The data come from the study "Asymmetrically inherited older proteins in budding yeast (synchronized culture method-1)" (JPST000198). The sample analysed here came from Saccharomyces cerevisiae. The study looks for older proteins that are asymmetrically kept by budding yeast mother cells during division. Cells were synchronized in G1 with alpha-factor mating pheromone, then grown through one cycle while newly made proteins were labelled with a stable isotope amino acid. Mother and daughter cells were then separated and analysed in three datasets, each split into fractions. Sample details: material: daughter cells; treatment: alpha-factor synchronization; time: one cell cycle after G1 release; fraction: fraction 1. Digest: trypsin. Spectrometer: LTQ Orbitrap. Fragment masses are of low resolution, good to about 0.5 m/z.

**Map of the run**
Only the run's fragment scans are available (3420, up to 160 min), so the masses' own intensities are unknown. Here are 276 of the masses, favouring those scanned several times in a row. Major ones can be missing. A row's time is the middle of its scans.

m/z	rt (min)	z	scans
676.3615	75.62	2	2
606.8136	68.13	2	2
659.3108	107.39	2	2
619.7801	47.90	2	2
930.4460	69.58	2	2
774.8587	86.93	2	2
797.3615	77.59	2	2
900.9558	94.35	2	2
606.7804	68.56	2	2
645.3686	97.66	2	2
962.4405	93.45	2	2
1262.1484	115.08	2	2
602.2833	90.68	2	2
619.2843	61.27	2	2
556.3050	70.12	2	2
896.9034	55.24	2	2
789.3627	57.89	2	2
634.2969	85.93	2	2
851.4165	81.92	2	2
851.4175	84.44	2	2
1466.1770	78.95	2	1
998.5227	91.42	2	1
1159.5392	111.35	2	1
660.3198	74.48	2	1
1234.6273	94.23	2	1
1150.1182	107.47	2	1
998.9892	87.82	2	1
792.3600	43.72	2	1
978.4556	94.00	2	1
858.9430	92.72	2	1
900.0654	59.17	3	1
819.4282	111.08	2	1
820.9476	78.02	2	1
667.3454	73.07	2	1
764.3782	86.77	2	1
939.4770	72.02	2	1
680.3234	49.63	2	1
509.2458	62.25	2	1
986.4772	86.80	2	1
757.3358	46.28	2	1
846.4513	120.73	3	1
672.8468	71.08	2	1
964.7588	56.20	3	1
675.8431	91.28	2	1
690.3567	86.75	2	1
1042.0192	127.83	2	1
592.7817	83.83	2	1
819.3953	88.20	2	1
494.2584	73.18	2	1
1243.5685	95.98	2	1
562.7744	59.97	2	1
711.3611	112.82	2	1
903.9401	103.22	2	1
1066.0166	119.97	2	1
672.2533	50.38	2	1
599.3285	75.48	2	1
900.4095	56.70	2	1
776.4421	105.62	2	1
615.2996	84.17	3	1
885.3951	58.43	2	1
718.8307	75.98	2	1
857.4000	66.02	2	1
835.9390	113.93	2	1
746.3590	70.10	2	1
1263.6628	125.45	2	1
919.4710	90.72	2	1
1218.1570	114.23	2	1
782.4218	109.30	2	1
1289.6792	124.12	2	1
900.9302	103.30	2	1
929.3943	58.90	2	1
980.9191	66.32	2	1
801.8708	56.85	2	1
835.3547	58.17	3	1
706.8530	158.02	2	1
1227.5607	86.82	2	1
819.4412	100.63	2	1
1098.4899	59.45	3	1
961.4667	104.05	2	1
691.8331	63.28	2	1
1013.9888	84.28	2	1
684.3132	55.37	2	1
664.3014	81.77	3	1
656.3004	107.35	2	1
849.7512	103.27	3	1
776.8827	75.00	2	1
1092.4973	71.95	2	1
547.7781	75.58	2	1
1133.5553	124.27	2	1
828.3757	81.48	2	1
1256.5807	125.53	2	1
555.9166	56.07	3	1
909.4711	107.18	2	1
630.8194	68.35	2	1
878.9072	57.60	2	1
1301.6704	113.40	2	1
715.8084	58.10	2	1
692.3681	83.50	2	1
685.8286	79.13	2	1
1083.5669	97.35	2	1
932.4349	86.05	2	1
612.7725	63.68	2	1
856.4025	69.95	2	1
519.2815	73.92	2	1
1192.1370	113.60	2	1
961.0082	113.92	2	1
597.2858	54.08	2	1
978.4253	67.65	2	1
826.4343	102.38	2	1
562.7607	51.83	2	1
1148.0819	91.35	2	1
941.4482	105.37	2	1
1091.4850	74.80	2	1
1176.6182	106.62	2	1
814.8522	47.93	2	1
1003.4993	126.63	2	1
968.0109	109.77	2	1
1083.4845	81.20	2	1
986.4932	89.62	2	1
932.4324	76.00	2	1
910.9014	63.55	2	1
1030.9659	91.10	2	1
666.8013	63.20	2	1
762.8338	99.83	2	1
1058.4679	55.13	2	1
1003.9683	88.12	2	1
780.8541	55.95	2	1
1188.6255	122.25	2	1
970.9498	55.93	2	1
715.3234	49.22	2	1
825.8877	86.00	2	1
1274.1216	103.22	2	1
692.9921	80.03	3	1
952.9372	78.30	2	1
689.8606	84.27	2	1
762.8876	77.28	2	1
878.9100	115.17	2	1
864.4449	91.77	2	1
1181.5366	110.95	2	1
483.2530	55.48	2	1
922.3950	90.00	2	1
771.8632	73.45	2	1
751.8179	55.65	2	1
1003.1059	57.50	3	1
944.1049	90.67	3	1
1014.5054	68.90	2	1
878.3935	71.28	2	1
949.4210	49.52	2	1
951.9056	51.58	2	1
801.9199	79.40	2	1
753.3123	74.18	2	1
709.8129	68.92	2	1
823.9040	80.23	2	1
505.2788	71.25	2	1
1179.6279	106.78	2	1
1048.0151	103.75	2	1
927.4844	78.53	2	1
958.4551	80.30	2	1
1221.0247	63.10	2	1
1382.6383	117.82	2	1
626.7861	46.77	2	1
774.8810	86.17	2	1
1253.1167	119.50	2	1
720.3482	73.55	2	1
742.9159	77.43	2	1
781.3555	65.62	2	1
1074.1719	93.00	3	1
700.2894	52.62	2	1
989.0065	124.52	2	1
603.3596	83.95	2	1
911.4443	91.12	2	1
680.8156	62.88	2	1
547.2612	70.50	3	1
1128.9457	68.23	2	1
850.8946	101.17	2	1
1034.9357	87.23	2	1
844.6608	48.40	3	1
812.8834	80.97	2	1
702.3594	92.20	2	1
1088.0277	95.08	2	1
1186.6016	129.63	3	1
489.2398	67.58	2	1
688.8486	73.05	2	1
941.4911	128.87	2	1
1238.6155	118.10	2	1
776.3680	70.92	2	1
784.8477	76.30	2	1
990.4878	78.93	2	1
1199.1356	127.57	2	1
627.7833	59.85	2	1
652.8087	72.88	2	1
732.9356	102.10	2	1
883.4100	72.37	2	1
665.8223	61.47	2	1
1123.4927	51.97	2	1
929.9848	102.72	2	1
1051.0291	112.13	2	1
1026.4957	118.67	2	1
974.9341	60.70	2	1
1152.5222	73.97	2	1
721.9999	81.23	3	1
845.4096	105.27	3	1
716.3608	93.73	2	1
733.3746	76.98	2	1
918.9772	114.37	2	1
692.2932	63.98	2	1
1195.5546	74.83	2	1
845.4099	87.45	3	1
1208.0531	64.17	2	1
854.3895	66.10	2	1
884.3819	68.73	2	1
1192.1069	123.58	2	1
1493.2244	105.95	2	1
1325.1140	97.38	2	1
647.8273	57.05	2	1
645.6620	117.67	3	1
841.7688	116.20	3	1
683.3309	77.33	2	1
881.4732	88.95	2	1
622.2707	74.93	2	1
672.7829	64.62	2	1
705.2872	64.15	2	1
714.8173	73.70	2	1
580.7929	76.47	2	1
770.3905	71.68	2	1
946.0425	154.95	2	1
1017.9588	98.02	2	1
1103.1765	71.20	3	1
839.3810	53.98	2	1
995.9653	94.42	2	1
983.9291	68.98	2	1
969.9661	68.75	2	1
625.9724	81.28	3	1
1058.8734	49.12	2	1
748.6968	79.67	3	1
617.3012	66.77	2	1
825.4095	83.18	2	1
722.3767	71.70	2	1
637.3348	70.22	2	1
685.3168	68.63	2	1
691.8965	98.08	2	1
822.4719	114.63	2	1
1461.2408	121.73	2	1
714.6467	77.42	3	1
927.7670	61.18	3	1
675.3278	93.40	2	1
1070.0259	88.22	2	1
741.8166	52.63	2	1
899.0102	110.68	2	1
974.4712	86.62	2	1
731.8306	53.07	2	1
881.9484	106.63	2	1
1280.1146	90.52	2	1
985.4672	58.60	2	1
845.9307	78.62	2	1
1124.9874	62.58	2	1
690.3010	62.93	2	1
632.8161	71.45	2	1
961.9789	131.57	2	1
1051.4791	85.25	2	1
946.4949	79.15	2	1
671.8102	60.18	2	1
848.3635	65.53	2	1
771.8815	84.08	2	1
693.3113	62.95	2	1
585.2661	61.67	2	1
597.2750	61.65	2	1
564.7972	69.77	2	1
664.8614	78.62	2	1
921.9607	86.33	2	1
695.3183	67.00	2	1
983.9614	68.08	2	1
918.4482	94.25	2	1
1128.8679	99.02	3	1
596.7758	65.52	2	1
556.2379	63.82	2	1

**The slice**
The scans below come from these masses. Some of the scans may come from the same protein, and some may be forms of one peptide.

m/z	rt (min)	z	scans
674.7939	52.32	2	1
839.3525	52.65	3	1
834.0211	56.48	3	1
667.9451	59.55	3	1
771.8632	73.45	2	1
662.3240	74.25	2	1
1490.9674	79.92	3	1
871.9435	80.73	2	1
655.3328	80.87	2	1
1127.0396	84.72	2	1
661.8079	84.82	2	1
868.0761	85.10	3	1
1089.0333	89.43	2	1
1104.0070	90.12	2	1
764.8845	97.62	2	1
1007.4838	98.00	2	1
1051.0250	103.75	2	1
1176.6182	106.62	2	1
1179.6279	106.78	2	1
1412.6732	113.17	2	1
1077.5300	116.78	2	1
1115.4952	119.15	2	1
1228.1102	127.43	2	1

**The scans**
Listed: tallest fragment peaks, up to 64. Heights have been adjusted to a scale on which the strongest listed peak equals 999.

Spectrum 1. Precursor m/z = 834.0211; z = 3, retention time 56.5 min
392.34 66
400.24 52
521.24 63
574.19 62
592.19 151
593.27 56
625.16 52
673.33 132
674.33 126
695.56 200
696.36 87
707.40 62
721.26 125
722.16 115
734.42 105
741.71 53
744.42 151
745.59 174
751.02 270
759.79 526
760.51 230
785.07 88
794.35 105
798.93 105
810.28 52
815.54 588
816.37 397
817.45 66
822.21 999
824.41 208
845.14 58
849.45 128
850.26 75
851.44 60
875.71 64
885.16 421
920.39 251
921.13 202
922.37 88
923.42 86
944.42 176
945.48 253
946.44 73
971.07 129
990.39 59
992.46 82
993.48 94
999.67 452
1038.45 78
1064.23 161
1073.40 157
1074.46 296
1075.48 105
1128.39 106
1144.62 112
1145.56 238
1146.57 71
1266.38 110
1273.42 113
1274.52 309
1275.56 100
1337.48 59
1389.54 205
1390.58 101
Assignment: EDEEGTAATETEKADESTDGGMVK (prob. 99%)
Annotation:
707.40: y_7
734.42: y_14^2
794.35: y_8
798.93: y_15^2
849.45: y_16^2
885.16: y_17^2
920.39: y_18^2
971.07: y_19^2
990.39: y_20-18^2
999.67: y_20^2
1038.45: y_10
1064.23: y_21^2
1128.39: y_22^2 or b_22^2

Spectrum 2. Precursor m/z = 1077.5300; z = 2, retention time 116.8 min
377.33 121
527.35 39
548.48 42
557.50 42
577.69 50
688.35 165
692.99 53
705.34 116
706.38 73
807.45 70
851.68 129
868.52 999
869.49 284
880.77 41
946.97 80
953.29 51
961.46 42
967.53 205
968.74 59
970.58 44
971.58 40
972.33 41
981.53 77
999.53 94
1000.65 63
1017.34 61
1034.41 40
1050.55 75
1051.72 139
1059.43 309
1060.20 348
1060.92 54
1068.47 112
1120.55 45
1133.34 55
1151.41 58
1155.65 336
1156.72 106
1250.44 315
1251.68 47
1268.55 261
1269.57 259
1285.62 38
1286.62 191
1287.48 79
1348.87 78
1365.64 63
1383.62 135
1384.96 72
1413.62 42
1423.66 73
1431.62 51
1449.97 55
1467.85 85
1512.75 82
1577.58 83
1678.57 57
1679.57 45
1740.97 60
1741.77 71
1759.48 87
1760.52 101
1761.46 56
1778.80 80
Assignment: TLAQDLEDLSTVYQTVSDR (prob. 99%)
Annotation:
377.33: y_3
688.35: y_6-17
705.34: y_6
868.52: y_7
967.53: y_8
970.58: y_17^2
981.53: b_9-18
999.53: b_9
1000.65: b_9 13C
1050.55: y_9-18
1155.65: y_10
1156.72: y_10 13C
1268.55: y_11 or b_12-18
1286.62: b_12
1287.48: b_12 13C
1365.64: y_12-18
1383.62: y_12
1431.62: b_13-18
1512.75: y_13
1577.58: b_14
1740.97: y_15

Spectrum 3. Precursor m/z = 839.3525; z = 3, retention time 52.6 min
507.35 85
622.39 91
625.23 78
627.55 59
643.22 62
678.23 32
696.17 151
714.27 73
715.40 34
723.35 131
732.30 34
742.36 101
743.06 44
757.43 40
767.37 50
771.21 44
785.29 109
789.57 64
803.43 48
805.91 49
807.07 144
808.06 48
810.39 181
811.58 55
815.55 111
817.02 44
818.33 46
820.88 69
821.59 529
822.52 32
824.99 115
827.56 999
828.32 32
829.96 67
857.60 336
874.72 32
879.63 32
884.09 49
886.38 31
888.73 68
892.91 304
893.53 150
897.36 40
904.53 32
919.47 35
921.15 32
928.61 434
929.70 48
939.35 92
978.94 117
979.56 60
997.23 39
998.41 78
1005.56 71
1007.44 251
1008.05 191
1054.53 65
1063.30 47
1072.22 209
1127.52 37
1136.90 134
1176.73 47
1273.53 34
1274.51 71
Compared with scan 1, this peptide measures about 15.99 Da heavier. Moved by the same mass, divided by the ion's charge: scan 1's y_7 to 723.35, y_8 to 810.39, y_10 to 1054.53, y_14^2 to 742.36, y_15^2 to 807.07.
Assignment: EDEEGTAATETEKADESTDGGM(+15.99)VK (prob. 99%)
Annotation:
507.35: y_5
622.39: y_6
627.55: y_12^2
643.22: b_6-18
696.17: b_13^2
714.27: b_7-18
715.40: b_7-18 13C
723.35: y_7
732.30: b_7
742.36: y_14^2
785.29: b_8-18
789.57: b_15^2
803.43: b_8
807.07: y_15^2
810.39: y_8
811.58: y_8 13C
857.60: y_16^2
886.38: b_9-18
892.91: y_17^2
897.36: b_17^2
904.53: b_9
928.61: y_18^2
939.35: y_9
978.94: y_19^2
1007.44: y_20^2
1054.53: y_10
1072.22: y_21^2
1136.90: y_22^2

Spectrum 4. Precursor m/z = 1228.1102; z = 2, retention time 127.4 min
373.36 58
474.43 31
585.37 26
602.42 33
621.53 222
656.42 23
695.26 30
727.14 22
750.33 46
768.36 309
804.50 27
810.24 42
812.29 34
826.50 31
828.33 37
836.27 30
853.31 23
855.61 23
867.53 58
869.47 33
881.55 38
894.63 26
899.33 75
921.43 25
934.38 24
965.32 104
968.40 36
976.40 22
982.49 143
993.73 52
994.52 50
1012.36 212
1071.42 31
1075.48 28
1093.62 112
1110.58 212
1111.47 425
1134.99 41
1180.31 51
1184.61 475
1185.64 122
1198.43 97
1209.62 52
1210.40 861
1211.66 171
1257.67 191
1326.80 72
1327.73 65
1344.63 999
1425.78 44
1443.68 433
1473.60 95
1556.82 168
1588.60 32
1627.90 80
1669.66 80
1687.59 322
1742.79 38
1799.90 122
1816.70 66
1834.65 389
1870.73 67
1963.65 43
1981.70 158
Assignment: ADIGEVAGDAIVSFQDVFFTTPR (prob. 99%)
Annotation:
373.36: y_3
474.43: y_4
585.37: b_6
621.53: y_5
656.42: b_7
695.26: b_8-18
750.33: y_6-18
768.36: y_6
810.24: b_9-18
828.33: b_9
867.53: y_7
881.55: b_10-18
899.33: b_10
965.32: y_8-17
982.49: y_8
1012.36: b_11
1093.62: b_12-18 or y_9-17
1110.58: y_9
1111.47: b_12
1134.99: y_21^2
1198.43: b_13
1257.67: y_10
1326.80: y_11-18
1344.63: y_11
1425.78: y_12-18
1443.68: y_12
1473.60: b_15
1556.82: y_13
1588.60: b_16
1627.90: y_14
1669.66: b_17-18
1687.59: b_17
1742.79: y_15
1799.90: y_16
1816.70: b_18-18
1834.65: b_18
1870.73: y_17
1981.70: b_19

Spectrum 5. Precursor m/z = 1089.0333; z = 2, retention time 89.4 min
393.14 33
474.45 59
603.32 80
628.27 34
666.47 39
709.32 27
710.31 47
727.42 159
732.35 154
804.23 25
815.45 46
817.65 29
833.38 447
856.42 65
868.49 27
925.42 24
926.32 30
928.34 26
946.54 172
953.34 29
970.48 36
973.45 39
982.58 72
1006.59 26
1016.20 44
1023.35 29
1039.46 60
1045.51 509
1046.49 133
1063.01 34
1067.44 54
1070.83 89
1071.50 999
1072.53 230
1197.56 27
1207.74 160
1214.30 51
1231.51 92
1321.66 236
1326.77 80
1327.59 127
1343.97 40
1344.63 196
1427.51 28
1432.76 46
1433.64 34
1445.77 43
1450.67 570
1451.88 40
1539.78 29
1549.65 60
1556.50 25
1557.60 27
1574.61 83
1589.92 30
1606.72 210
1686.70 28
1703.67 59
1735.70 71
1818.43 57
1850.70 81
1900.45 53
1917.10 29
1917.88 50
Assignment: VNIDEGVENNFITEEDVIK (prob. 99%)
Annotation:
474.45: y_4
603.32: y_5
628.27: b_6
709.32: b_7-18
710.31: b_7-17
727.42: b_7
732.35: y_6
815.45: y_7-18
833.38: y_7
856.42: b_8
868.49: y_15^2
946.54: y_8
953.34: b_9-17
970.48: b_9
973.45: y_17-18^2
982.58: y_17^2
1039.46: y_18^2
1067.44: b_10-17
1207.74: y_10
1231.51: b_11
1321.66: y_11
1327.59: b_12-17
1344.63: b_12
1432.76: y_12-18
1445.77: b_13
1450.67: y_12
1549.65: y_13
1557.60: b_14-17
1574.61: b_14
1606.72: y_14
1686.70: b_15-17
1703.67: b_15
1735.70: y_15
1850.70: y_16
1917.88: b_17

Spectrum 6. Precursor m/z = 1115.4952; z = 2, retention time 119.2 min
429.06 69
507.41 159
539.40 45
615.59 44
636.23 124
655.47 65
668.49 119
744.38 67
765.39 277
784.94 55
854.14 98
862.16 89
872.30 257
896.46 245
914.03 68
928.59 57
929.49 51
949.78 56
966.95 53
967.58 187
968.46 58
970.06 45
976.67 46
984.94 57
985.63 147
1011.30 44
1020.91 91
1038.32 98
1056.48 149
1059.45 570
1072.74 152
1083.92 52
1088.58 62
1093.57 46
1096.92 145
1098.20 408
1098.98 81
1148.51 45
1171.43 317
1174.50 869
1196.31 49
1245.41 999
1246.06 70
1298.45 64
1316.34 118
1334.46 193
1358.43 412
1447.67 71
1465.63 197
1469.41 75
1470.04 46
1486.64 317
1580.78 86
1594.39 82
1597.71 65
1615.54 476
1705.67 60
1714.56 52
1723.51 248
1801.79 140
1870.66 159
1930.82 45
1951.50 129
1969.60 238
Assignment: SPDESVEQLADYMEEFVNK (prob. 99%)
Annotation:
429.06: b_4
507.41: y_4
636.23: y_5
744.38: b_7
765.39: y_6
854.14: b_8-18
872.30: b_8
896.46: y_7
967.58: b_9-18
985.63: b_9
1038.32: b_10-18
1056.48: b_10
1059.45: y_8
1171.43: b_11
1174.50: y_9
1245.41: y_10
1316.34: b_12-18
1334.46: b_12
1358.43: y_11
1447.67: b_13-18
1465.63: b_13
1486.64: y_12
1594.39: b_14
1597.71: y_13-18
1615.54: y_13
1705.67: b_15-18
1714.56: y_14
1723.51: b_15
1801.79: y_15
1870.66: b_16
1930.82: y_16
1969.60: b_17

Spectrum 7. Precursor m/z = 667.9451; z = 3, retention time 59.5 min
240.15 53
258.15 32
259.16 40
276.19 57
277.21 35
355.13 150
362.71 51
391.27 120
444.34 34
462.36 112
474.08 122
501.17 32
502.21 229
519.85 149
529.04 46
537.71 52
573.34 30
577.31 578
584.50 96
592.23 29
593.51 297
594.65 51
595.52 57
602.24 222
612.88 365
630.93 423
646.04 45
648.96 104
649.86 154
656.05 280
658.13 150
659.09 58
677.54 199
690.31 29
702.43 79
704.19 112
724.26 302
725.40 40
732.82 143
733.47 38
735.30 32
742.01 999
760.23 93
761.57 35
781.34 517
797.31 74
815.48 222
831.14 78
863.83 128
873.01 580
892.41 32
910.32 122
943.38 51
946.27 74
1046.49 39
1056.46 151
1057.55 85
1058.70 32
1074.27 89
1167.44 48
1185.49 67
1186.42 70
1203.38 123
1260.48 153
Assignment: EQDFEEADKEGFDADEK (prob. 99%)
Annotation:
240.15: b_2-18
259.16: y_2-17
276.19: y_2
355.13: b_3-18
362.71: y_6^2
391.27: y_3 or y_7^2
444.34: y_4-18
462.36: y_4
502.21: b_4-18
519.85: y_9^2
577.31: y_5 or y_10^2
602.24: b_10-18^2
612.88: y_11^2
630.93: b_11-18^2
677.54: y_12^2
704.19: b_12-18^2
724.26: y_6
725.40: y_6 13C
732.82: y_13-18^2
742.01: y_13^2
760.23: b_6-18
781.34: y_7
797.31: b_14-18^2
815.48: y_14^2
863.83: b_15^2 or y_15-18^2
873.01: y_15^2
892.41: y_8-18
910.32: y_8
946.27: b_8-18
1203.38: b_10-18
1260.48: b_11-18

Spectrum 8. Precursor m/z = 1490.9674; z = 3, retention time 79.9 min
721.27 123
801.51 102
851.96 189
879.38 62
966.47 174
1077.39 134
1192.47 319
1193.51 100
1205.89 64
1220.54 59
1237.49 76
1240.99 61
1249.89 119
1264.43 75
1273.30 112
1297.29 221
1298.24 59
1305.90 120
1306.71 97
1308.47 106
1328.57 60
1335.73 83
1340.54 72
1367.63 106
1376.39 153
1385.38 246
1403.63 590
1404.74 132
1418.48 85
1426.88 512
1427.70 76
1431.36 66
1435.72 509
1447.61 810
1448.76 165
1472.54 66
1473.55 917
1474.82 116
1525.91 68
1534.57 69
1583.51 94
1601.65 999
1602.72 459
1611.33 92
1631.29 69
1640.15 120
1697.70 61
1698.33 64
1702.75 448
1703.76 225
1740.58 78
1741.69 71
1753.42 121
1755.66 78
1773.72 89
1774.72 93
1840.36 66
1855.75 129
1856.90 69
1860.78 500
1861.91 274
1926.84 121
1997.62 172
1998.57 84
Assignment: KNQQNYWDEEFEEDAAQNEEISATPTPNPESSAGADDTSR (prob. 99%)
Annotation:
721.27: y_7
801.51: y_16^2
851.96: y_17^2
879.38: y_9
966.47: y_10
1077.39: b_8 or y_11-18
1192.47: y_12
1193.51: y_12 13C
1237.49: y_24^2
1249.89: b_20^2
1273.30: y_25^2
1297.29: b_21-18^2
1305.90: b_21^2
1308.47: y_26^2
1340.54: b_22-18^2
1385.38: b_23^2
1403.63: y_14
1404.74: y_14 13C
1435.72: b_24^2
1534.57: b_26^2
1601.65: y_16
1602.72: y_16 13C
1631.29: b_28-18^2
1640.15: b_28^2
1697.70: y_32^2
1702.75: y_17
1703.76: y_17 13C
1740.58: b_13
1741.69: b_13 13C
1753.42: b_30^2
1773.72: y_18
1774.72: y_18 13C
1840.36: b_32^2
1855.75: b_14
1856.90: b_14 13C
1860.78: y_19
1861.91: y_19 13C
1926.84: b_15

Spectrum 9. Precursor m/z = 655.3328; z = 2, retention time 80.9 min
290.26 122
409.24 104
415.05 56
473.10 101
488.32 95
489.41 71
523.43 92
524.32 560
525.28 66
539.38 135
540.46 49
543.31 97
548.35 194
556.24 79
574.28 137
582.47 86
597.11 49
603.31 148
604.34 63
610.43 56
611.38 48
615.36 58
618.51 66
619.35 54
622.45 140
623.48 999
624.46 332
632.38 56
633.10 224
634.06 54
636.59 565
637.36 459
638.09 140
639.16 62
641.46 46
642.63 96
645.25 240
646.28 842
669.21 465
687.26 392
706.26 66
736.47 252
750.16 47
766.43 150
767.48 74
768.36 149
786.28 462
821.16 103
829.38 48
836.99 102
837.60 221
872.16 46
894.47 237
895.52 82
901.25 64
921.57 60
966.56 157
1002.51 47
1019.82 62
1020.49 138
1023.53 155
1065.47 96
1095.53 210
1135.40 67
Assignment: DVEETIVDLDR(+6.02) (prob. 99%)
Annotation:
409.24: y_3
473.10: b_4
524.32: y_4
525.28: y_4 13C
548.35: y_9^2
556.24: b_5-18
574.28: b_5
623.48: y_5
624.46: y_5 13C
646.28: precursor-18^2
669.21: b_6-18
687.26: b_6
736.47: y_6
768.36: b_7-18
786.28: b_7
837.60: y_7
966.56: y_8
1095.53: y_9

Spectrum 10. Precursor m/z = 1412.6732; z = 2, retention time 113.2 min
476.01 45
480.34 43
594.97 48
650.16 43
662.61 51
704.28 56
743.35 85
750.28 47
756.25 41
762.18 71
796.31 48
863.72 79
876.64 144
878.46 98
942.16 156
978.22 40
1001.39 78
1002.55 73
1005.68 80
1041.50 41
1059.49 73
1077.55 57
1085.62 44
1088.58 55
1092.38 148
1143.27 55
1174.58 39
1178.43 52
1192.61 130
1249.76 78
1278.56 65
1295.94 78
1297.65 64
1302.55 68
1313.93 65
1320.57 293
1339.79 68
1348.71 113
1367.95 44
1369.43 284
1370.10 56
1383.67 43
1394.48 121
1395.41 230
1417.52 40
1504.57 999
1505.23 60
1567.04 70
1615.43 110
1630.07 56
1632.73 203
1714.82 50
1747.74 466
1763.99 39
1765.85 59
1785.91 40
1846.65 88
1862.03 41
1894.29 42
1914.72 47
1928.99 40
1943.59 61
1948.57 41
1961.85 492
Assignment: FSSILDSIDVDQPEWSELTSVEEAK (prob. 99%)
Annotation:
476.01: y_4
704.28: y_12^2
750.28: b_7
876.64: y_8
1005.68: y_9
1059.49: b_10-18
1077.55: b_10
1092.38: y_10
1174.58: b_11-18
1192.61: b_11
1278.56: y_11
1302.55: b_12-18
1320.57: b_12
1417.52: b_13
1504.57: y_13
1632.73: y_14
1714.82: b_15-18
1747.74: y_15
1846.65: y_16
1961.85: y_17

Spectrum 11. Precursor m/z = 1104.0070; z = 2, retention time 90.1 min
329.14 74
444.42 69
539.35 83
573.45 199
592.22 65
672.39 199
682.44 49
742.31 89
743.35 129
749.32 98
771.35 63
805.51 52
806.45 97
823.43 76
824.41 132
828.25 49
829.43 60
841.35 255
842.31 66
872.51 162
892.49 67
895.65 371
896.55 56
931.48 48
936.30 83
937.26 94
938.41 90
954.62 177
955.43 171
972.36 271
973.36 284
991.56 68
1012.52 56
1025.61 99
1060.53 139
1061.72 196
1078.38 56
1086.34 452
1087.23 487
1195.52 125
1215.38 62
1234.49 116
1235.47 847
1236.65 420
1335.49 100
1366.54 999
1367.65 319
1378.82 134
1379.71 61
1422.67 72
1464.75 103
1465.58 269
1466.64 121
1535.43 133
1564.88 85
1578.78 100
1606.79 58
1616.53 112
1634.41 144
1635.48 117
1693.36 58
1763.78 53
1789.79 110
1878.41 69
Assignment: DSTNPNLVMPIEFTDEEQK (prob. 90%); or GVEEVEGEYELTEAVEDGPR (prob. 5%)
Annotation for the leading candidate:
742.31: b_7
749.32: y_6
823.43: b_8-18
824.41: b_8-17
841.35: b_8
842.31: b_8 13C
895.65: y_15^2
972.36: b_9
1235.47: y_10
1236.65: y_10 13C
1366.54: y_11
1367.65: y_11 13C
1465.58: y_12
1466.64: y_12 13C
1578.78: y_13
1789.79: y_15

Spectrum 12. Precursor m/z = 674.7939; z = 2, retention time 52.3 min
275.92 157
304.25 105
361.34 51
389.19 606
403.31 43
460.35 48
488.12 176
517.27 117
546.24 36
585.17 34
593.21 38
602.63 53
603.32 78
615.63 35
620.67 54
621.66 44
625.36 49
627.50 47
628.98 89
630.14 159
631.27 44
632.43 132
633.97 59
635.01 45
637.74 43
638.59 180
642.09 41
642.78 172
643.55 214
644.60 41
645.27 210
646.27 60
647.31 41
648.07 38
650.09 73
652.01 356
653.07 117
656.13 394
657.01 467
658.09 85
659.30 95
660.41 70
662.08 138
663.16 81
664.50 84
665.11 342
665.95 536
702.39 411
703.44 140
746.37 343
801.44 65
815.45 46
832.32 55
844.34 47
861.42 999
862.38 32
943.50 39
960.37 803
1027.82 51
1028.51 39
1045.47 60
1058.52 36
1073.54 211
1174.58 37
Assignment: C(+57.02)DIVDNDNVER (prob. 99%)
Annotation:
304.25: y_2
389.19: b_3
403.31: y_3
460.35: a_4
488.12: b_4
517.27: y_4
585.17: b_5-18
603.32: b_5
632.43: y_5
665.95: precursor-18^2
746.37: y_6
815.45: b_7-17
832.32: b_7
844.34: y_7-17
861.42: y_7
862.38: y_7 13C
943.50: y_8-17
960.37: y_8
1028.51: b_9-17
1045.47: b_9
1073.54: y_9
1174.58: b_10

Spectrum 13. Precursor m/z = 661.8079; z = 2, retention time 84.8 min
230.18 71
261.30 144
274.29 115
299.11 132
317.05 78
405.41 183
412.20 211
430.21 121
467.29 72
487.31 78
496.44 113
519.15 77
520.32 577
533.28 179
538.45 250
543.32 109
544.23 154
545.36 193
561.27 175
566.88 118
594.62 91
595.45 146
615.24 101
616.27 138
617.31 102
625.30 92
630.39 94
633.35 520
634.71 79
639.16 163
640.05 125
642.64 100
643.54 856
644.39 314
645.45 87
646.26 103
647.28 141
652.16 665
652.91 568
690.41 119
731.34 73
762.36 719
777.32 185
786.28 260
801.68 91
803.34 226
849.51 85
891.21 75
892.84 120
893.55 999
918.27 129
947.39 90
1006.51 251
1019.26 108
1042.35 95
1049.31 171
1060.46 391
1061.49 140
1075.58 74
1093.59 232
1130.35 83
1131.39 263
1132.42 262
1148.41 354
Assignment: DNSLMELDMVR (prob. 99%)
Annotation:
230.18: b_2
274.29: y_2
299.11: b_3-18
317.05: b_3
412.20: b_4-18
430.21: b_4
520.32: y_4
533.28: a_5
543.32: b_5-18
544.23: b_5-17
561.27: b_5
633.35: y_5
652.91: precursor-18^2
690.41: b_6
762.36: y_6
786.28: b_7-17
803.34: b_7
893.55: y_7
918.27: b_8
1006.51: y_8
1049.31: b_9
1075.58: y_9-18
1093.59: y_9
1131.39: b_10-17
1148.41: b_10

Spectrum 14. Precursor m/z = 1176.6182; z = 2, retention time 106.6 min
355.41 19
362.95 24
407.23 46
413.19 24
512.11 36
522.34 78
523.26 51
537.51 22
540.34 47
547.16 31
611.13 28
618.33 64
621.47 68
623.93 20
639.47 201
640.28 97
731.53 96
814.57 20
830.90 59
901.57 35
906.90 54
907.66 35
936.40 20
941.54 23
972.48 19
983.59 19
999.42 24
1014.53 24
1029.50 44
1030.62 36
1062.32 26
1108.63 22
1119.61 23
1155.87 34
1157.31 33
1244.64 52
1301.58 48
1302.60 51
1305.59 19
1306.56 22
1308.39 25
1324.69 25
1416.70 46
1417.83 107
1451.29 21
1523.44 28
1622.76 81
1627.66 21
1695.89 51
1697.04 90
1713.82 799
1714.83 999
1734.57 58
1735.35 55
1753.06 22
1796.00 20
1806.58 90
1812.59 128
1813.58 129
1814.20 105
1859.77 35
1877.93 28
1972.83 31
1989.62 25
Assignment: DPITIVPAEDGSGAGAAVIAALSEK (prob. 99%)
Annotation:
522.34: b_5-18
540.34: b_5
547.16: y_5
618.33: y_6
621.47: b_6-18
639.47: b_6
640.28: b_6 13C
731.53: y_7
901.57: y_9
906.90: y_20^2
936.40: b_9
972.48: y_10
1029.50: y_11
1030.62: y_11 13C
1108.63: b_11
1244.64: y_14
1301.58: y_15
1305.59: b_14-18
1416.70: y_16
1695.89: y_19-18
1713.82: y_19
1714.83: y_19 13C
1796.00: y_20-17
1812.59: y_20
1813.58: y_20 13C

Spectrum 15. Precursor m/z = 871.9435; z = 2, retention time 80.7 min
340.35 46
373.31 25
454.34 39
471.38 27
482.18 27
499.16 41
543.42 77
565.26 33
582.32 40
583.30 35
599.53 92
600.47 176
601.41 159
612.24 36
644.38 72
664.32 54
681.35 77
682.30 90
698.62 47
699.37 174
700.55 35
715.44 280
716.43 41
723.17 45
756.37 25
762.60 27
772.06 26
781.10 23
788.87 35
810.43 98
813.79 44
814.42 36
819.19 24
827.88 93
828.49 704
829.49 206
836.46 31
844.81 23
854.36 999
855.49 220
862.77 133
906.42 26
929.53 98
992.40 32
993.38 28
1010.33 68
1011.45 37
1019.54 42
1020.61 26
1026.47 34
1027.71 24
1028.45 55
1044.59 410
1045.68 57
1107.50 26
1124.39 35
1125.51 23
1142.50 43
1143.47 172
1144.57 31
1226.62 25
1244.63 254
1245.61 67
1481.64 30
Assignment: VNDGLTVDTINPLEDK (prob. 99%)
Annotation:
373.31: y_3-18
471.38: a_5
482.18: b_5-17
499.16: b_5
582.32: b_6-18
600.47: b_6
601.41: y_5
681.35: b_7-18
682.30: b_7-17
699.37: b_7
700.55: b_7 13C
715.44: y_6
716.43: y_6 13C
810.43: y_7-18
814.42: b_8
828.49: y_7
829.49: y_7 13C
862.77: precursor-18^2
929.53: y_8
1026.47: y_9-18
1028.45: b_10
1044.59: y_9
1045.68: y_9 13C
1142.50: b_11
1143.47: y_10
1144.57: y_10 13C
1226.62: y_11-18
1244.63: y_11
1245.61: y_11 13C
1481.64: b_14

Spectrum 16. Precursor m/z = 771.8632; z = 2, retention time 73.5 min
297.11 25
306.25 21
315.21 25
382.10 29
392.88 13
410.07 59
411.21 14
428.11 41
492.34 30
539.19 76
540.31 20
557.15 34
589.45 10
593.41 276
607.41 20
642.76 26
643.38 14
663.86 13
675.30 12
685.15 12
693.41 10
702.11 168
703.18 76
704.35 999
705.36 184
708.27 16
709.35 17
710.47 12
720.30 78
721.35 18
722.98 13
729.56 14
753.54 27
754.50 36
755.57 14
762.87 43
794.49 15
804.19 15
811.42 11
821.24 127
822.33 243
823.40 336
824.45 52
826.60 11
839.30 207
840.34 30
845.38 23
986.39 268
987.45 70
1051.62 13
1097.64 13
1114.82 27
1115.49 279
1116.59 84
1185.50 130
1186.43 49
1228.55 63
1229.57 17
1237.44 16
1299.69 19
Assignment: ENAIEYLPDGEMR(+6.02) (prob. 99%)
Annotation:
297.11: b_3-18
315.21: b_3
410.07: b_4-18
428.11: b_4
539.19: b_5-18
557.15: b_5
720.30: b_6
721.35: b_6 13C
762.87: precursor-18^2
823.40: y_7
824.45: y_7 13C
986.39: y_8
987.45: y_8 13C
1115.49: y_9
1116.59: y_9 13C
1228.55: y_10
1229.57: y_10 13C

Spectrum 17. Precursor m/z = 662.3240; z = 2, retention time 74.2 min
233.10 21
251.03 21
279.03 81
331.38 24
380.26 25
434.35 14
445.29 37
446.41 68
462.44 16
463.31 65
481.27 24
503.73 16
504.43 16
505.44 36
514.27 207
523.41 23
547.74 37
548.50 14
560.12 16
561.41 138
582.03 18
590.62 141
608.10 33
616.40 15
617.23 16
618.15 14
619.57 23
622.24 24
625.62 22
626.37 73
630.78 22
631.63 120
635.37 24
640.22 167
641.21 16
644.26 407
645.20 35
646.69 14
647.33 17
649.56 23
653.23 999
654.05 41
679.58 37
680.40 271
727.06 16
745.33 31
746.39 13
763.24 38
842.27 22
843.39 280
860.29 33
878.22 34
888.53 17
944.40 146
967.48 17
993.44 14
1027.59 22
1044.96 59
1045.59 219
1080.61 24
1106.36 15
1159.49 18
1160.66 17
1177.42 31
Assignment: YDTTYLDDIAK(+6.02) (prob. 99%)
Annotation:
251.03: a_2
279.03: b_2
380.26: b_3
481.27: b_4
514.27: y_9-18^2
523.41: y_9^2
644.26: b_5
645.20: b_5 13C
653.23: precursor-18^2
680.40: y_6
843.39: y_7
944.40: y_8
1027.59: y_9-18
1045.59: y_9

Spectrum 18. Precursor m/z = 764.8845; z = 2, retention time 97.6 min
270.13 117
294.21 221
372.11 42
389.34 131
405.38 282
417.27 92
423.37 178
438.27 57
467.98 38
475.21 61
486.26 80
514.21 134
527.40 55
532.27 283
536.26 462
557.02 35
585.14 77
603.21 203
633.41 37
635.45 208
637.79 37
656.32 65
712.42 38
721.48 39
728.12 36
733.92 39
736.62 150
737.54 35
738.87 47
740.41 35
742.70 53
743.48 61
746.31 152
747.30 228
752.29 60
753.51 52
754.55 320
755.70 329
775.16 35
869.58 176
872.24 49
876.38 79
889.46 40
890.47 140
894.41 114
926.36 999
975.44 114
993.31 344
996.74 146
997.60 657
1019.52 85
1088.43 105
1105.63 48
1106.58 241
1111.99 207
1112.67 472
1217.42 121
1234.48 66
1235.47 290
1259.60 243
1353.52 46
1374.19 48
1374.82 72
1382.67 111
Assignment: GPDFDAGDLVIEFK(+6.02) (prob. 99%)
Annotation:
270.13: b_3
389.34: a_4
417.27: b_4
514.21: b_5-18
532.27: b_5
557.02: y_10^2
585.14: b_6-18
603.21: b_6
736.62: y_13^2
747.30: a_8
754.55: y_6
755.70: precursor-18^2
869.58: y_7
997.60: y_9
1112.67: y_10
1259.60: y_11
1374.82: y_12

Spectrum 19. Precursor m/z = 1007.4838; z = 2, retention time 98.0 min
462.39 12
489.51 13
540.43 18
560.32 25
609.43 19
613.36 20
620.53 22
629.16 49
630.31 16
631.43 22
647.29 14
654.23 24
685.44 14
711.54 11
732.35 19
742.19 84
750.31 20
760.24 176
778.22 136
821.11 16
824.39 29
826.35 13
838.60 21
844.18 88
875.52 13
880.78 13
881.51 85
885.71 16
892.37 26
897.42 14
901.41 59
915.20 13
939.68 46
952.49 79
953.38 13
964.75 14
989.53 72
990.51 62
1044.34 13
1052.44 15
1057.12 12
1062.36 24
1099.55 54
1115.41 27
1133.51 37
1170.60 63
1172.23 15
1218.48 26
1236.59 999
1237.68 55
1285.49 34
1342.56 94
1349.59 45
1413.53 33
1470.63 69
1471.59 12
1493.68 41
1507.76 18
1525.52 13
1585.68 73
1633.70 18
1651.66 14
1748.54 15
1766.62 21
Assignment: EDEFGSIPSLTTQFVTDK (prob. 99%)
Annotation:
750.31: a_7
760.24: b_7-18
778.22: b_7
1218.48: y_11-18
1236.59: y_11
1237.68: y_11 13C
1349.59: y_12
1493.68: y_14
1633.70: b_15-18
1651.66: b_15

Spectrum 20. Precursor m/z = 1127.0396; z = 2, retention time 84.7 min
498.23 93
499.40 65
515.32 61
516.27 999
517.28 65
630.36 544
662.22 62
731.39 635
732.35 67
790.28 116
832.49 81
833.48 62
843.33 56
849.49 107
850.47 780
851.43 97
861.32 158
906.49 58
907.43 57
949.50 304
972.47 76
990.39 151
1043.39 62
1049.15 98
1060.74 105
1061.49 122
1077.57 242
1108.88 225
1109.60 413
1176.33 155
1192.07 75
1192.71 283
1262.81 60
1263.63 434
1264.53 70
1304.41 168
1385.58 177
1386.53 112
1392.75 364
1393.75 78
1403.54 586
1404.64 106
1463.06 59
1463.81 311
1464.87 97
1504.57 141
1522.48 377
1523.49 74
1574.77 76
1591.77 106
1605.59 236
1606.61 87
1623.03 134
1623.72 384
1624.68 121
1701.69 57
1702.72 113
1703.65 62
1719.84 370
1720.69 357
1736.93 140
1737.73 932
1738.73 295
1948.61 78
Assignment: GVQDDFQAEADQVLTNPNTGK(+6.02) (prob. 99%)
Annotation:
498.23: b_5-17
515.32: b_5
662.22: b_6
790.28: b_7
832.49: y_8-18
843.33: b_8-18
850.47: y_8
851.43: y_8 13C
861.32: b_8
949.50: y_9
972.47: b_9-18
990.39: b_9
1043.39: b_10-18
1049.15: y_19^2
1061.49: b_10
1077.57: y_10
1176.33: b_11
1192.71: y_11
1263.63: y_12
1264.53: y_12 13C
1304.41: b_12
1385.58: b_13-18
1392.75: y_13
1393.75: y_13 13C
1403.54: b_13
1404.64: b_13 13C
1463.81: y_14
1464.87: y_14 13C
1574.77: y_15-17
1591.77: y_15

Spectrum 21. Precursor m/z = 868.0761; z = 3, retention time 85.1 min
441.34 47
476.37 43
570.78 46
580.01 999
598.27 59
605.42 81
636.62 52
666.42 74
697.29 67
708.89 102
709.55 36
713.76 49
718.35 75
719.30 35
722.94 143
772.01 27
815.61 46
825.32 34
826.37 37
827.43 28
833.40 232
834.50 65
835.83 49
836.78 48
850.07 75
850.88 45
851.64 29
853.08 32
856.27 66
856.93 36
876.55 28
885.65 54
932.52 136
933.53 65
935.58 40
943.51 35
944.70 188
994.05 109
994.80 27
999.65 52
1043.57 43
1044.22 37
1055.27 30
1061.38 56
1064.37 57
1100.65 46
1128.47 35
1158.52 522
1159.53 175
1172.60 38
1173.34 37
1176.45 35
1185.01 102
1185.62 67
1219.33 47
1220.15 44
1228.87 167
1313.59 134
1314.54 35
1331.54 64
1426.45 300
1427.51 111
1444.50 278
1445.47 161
Assignment: EEEEVVEEDKDLPEVDLEELSK (prob. 99%)
Annotation:
476.37: y_4
580.01: y_10^2
598.27: b_5-18
605.42: y_5
666.42: b_11^2
697.29: b_6-18
718.35: y_6
719.30: y_6 13C
722.94: b_12^2
815.61: y_14^2
826.37: b_7-18
833.40: y_7
834.50: y_7 13C
835.83: b_14^2
932.52: y_8
933.53: y_8 13C
944.70: y_16^2
994.05: y_17^2
999.65: b_17^2
1128.47: b_19^2
1158.52: y_10
1159.53: y_10 13C
1172.60: y_20^2
1185.01: b_20^2
1228.87: b_21^2
1313.59: b_11-18
1331.54: b_11
1444.50: b_12
1445.47: b_12 13C

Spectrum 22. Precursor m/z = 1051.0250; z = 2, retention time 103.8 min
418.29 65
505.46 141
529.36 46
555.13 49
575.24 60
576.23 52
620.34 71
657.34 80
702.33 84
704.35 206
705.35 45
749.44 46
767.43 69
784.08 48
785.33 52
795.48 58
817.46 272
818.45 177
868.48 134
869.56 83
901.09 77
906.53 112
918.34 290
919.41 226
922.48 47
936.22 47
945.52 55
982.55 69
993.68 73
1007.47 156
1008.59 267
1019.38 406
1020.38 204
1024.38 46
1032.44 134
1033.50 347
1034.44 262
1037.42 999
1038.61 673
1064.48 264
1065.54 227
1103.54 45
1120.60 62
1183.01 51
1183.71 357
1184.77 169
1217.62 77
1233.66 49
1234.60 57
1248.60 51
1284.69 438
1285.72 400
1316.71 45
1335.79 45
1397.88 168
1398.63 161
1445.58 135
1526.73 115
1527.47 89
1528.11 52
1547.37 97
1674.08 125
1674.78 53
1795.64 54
Assignment: DPSGAFEITLPVTFDSPSSK(+6.02) (prob. 70%)
Annotation:
575.24: b_6
704.35: b_7
705.35: b_7 13C
817.46: b_8
818.45: b_8 13C
918.34: b_9
936.22: y_18-18^2
993.68: y_19^2
1183.71: y_11
1184.77: y_11 13C
1284.69: y_12
1285.72: y_12 13C
1397.88: y_13
1526.73: y_14
1674.08: y_15

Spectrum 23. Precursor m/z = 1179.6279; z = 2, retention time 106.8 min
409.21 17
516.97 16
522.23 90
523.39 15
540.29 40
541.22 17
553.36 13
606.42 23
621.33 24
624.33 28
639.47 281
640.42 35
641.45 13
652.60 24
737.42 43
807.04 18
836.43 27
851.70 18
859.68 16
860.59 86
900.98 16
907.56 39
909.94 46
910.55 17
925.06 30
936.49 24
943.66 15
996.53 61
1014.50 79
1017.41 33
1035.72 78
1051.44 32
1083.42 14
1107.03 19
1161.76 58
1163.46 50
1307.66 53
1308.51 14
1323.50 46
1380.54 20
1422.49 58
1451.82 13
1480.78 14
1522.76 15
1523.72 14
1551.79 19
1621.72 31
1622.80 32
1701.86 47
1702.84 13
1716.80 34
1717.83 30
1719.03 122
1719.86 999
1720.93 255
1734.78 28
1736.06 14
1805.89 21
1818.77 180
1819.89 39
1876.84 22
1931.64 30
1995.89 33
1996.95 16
Compared with scan 14, the neutral mass is about 6.02 Da heavier. Shared peaks include scan 14's b_5, b_6 and b_9. Moved by the same mass: that scan's y_5 to 553.36, y_6 to 624.33, y_7 to 737.42, y_9 to 907.56, y_11 to 1035.72.
Assignment: DPITIVPAEDGSGAGAAVIAALSEK(+6.02) (prob. 99%)
Annotation:
522.23: b_5-18
523.39: b_5-18 13C
540.29: b_5
541.22: b_5 13C
553.36: y_5
606.42: y_6-18
621.33: b_6-18
624.33: y_6
639.47: b_6
640.42: b_6 13C
737.42: y_7
836.43: y_8
860.59: y_19^2
907.56: y_9
909.94: y_20^2
936.49: b_9
1035.72: y_11
1051.44: b_10
1163.46: y_13
1307.66: y_15
1308.51: y_15 13C
1323.50: b_14
1522.76: b_17
1523.72: b_17 13C
1621.72: b_18
1701.86: y_19-18
1716.80: b_19-18
1717.83: b_19-18 13C
1719.86: y_19
1720.93: y_19 13C
1734.78: b_19
1805.89: b_20
1818.77: y_20
1819.89: y_20 13C
1876.84: b_21

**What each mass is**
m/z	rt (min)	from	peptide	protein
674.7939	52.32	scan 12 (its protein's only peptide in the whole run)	C(+57.02)DIVDNDNVER	RCN1 (rests on one peptide)
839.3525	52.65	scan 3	EDEEGTAATETEKADESTDGGM(+15.99)VK	CAJ1
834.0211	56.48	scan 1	EDEEGTAATETEKADESTDGGMVK	CAJ1
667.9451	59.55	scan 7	EQDFEEADKEGFDADEK	LSG1
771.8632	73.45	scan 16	ENAIEYLPDGEMR(+6.02)	LSG1
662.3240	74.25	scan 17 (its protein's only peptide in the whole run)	YDTTYLDDIAK(+6.02)	PHO3 (or a close relative) (rests on one peptide)
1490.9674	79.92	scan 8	KNQQNYWDEEFEEDAAQNEEISATPTPNPESSAGADDTSR	FUN12
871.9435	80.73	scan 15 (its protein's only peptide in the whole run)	VNDGLTVDTINPLEDK	RUD3 (rests on one peptide)
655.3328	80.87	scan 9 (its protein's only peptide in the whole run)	DVEETIVDLDR(+6.02)	TLG1 (rests on one peptide)
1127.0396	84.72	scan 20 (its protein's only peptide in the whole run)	GVQDDFQAEADQVLTNPNTGK(+6.02)	HXT3 (rests on one peptide)
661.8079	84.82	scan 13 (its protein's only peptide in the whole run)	DNSLMELDMVR	COG6 (rests on one peptide)
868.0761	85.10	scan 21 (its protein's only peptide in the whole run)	EEEEVVEEDKDLPEVDLEELSK	NOP2 (rests on one peptide)
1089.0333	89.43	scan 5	VNIDEGVENNFITEEDVIK	MDG1
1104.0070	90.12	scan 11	DSTNPNLVMPIEFTDEEQK	SHQ1
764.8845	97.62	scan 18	GPDFDAGDLVIEFK(+6.02)	SCJ1
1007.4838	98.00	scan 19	EDEFGSIPSLTTQFVTDK	ASM4
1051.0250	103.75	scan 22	DPSGAFEITLPVTFDSPSSK(+6.02) (uncertain)	MDG1, if the peptide is right
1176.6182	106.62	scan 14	DPITIVPAEDGSGAGAAVIAALSEK	HXK1
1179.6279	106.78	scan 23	DPITIVPAEDGSGAGAAVIAALSEK(+6.02)	HXK1
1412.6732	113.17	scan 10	FSSILDSIDVDQPEWSELTSVEEAK	CPA2
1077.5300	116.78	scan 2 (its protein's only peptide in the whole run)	TLAQDLEDLSTVYQTVSDR	YDL057W (rests on one peptide)
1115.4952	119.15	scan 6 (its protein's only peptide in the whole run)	SPDESVEQLADYMEEFVNK	GSY1 (rests on one peptide)
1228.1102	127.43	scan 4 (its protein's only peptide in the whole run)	ADIGEVAGDAIVSFQDVFFTTPR	POB3 (rests on one peptide)

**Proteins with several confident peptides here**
- Scans 7 and 16: 2 peptides of Large subunit GTPase 1 (LSG1, P53145). These scans cover residues 40-52 and 284-300 of its 640 residues.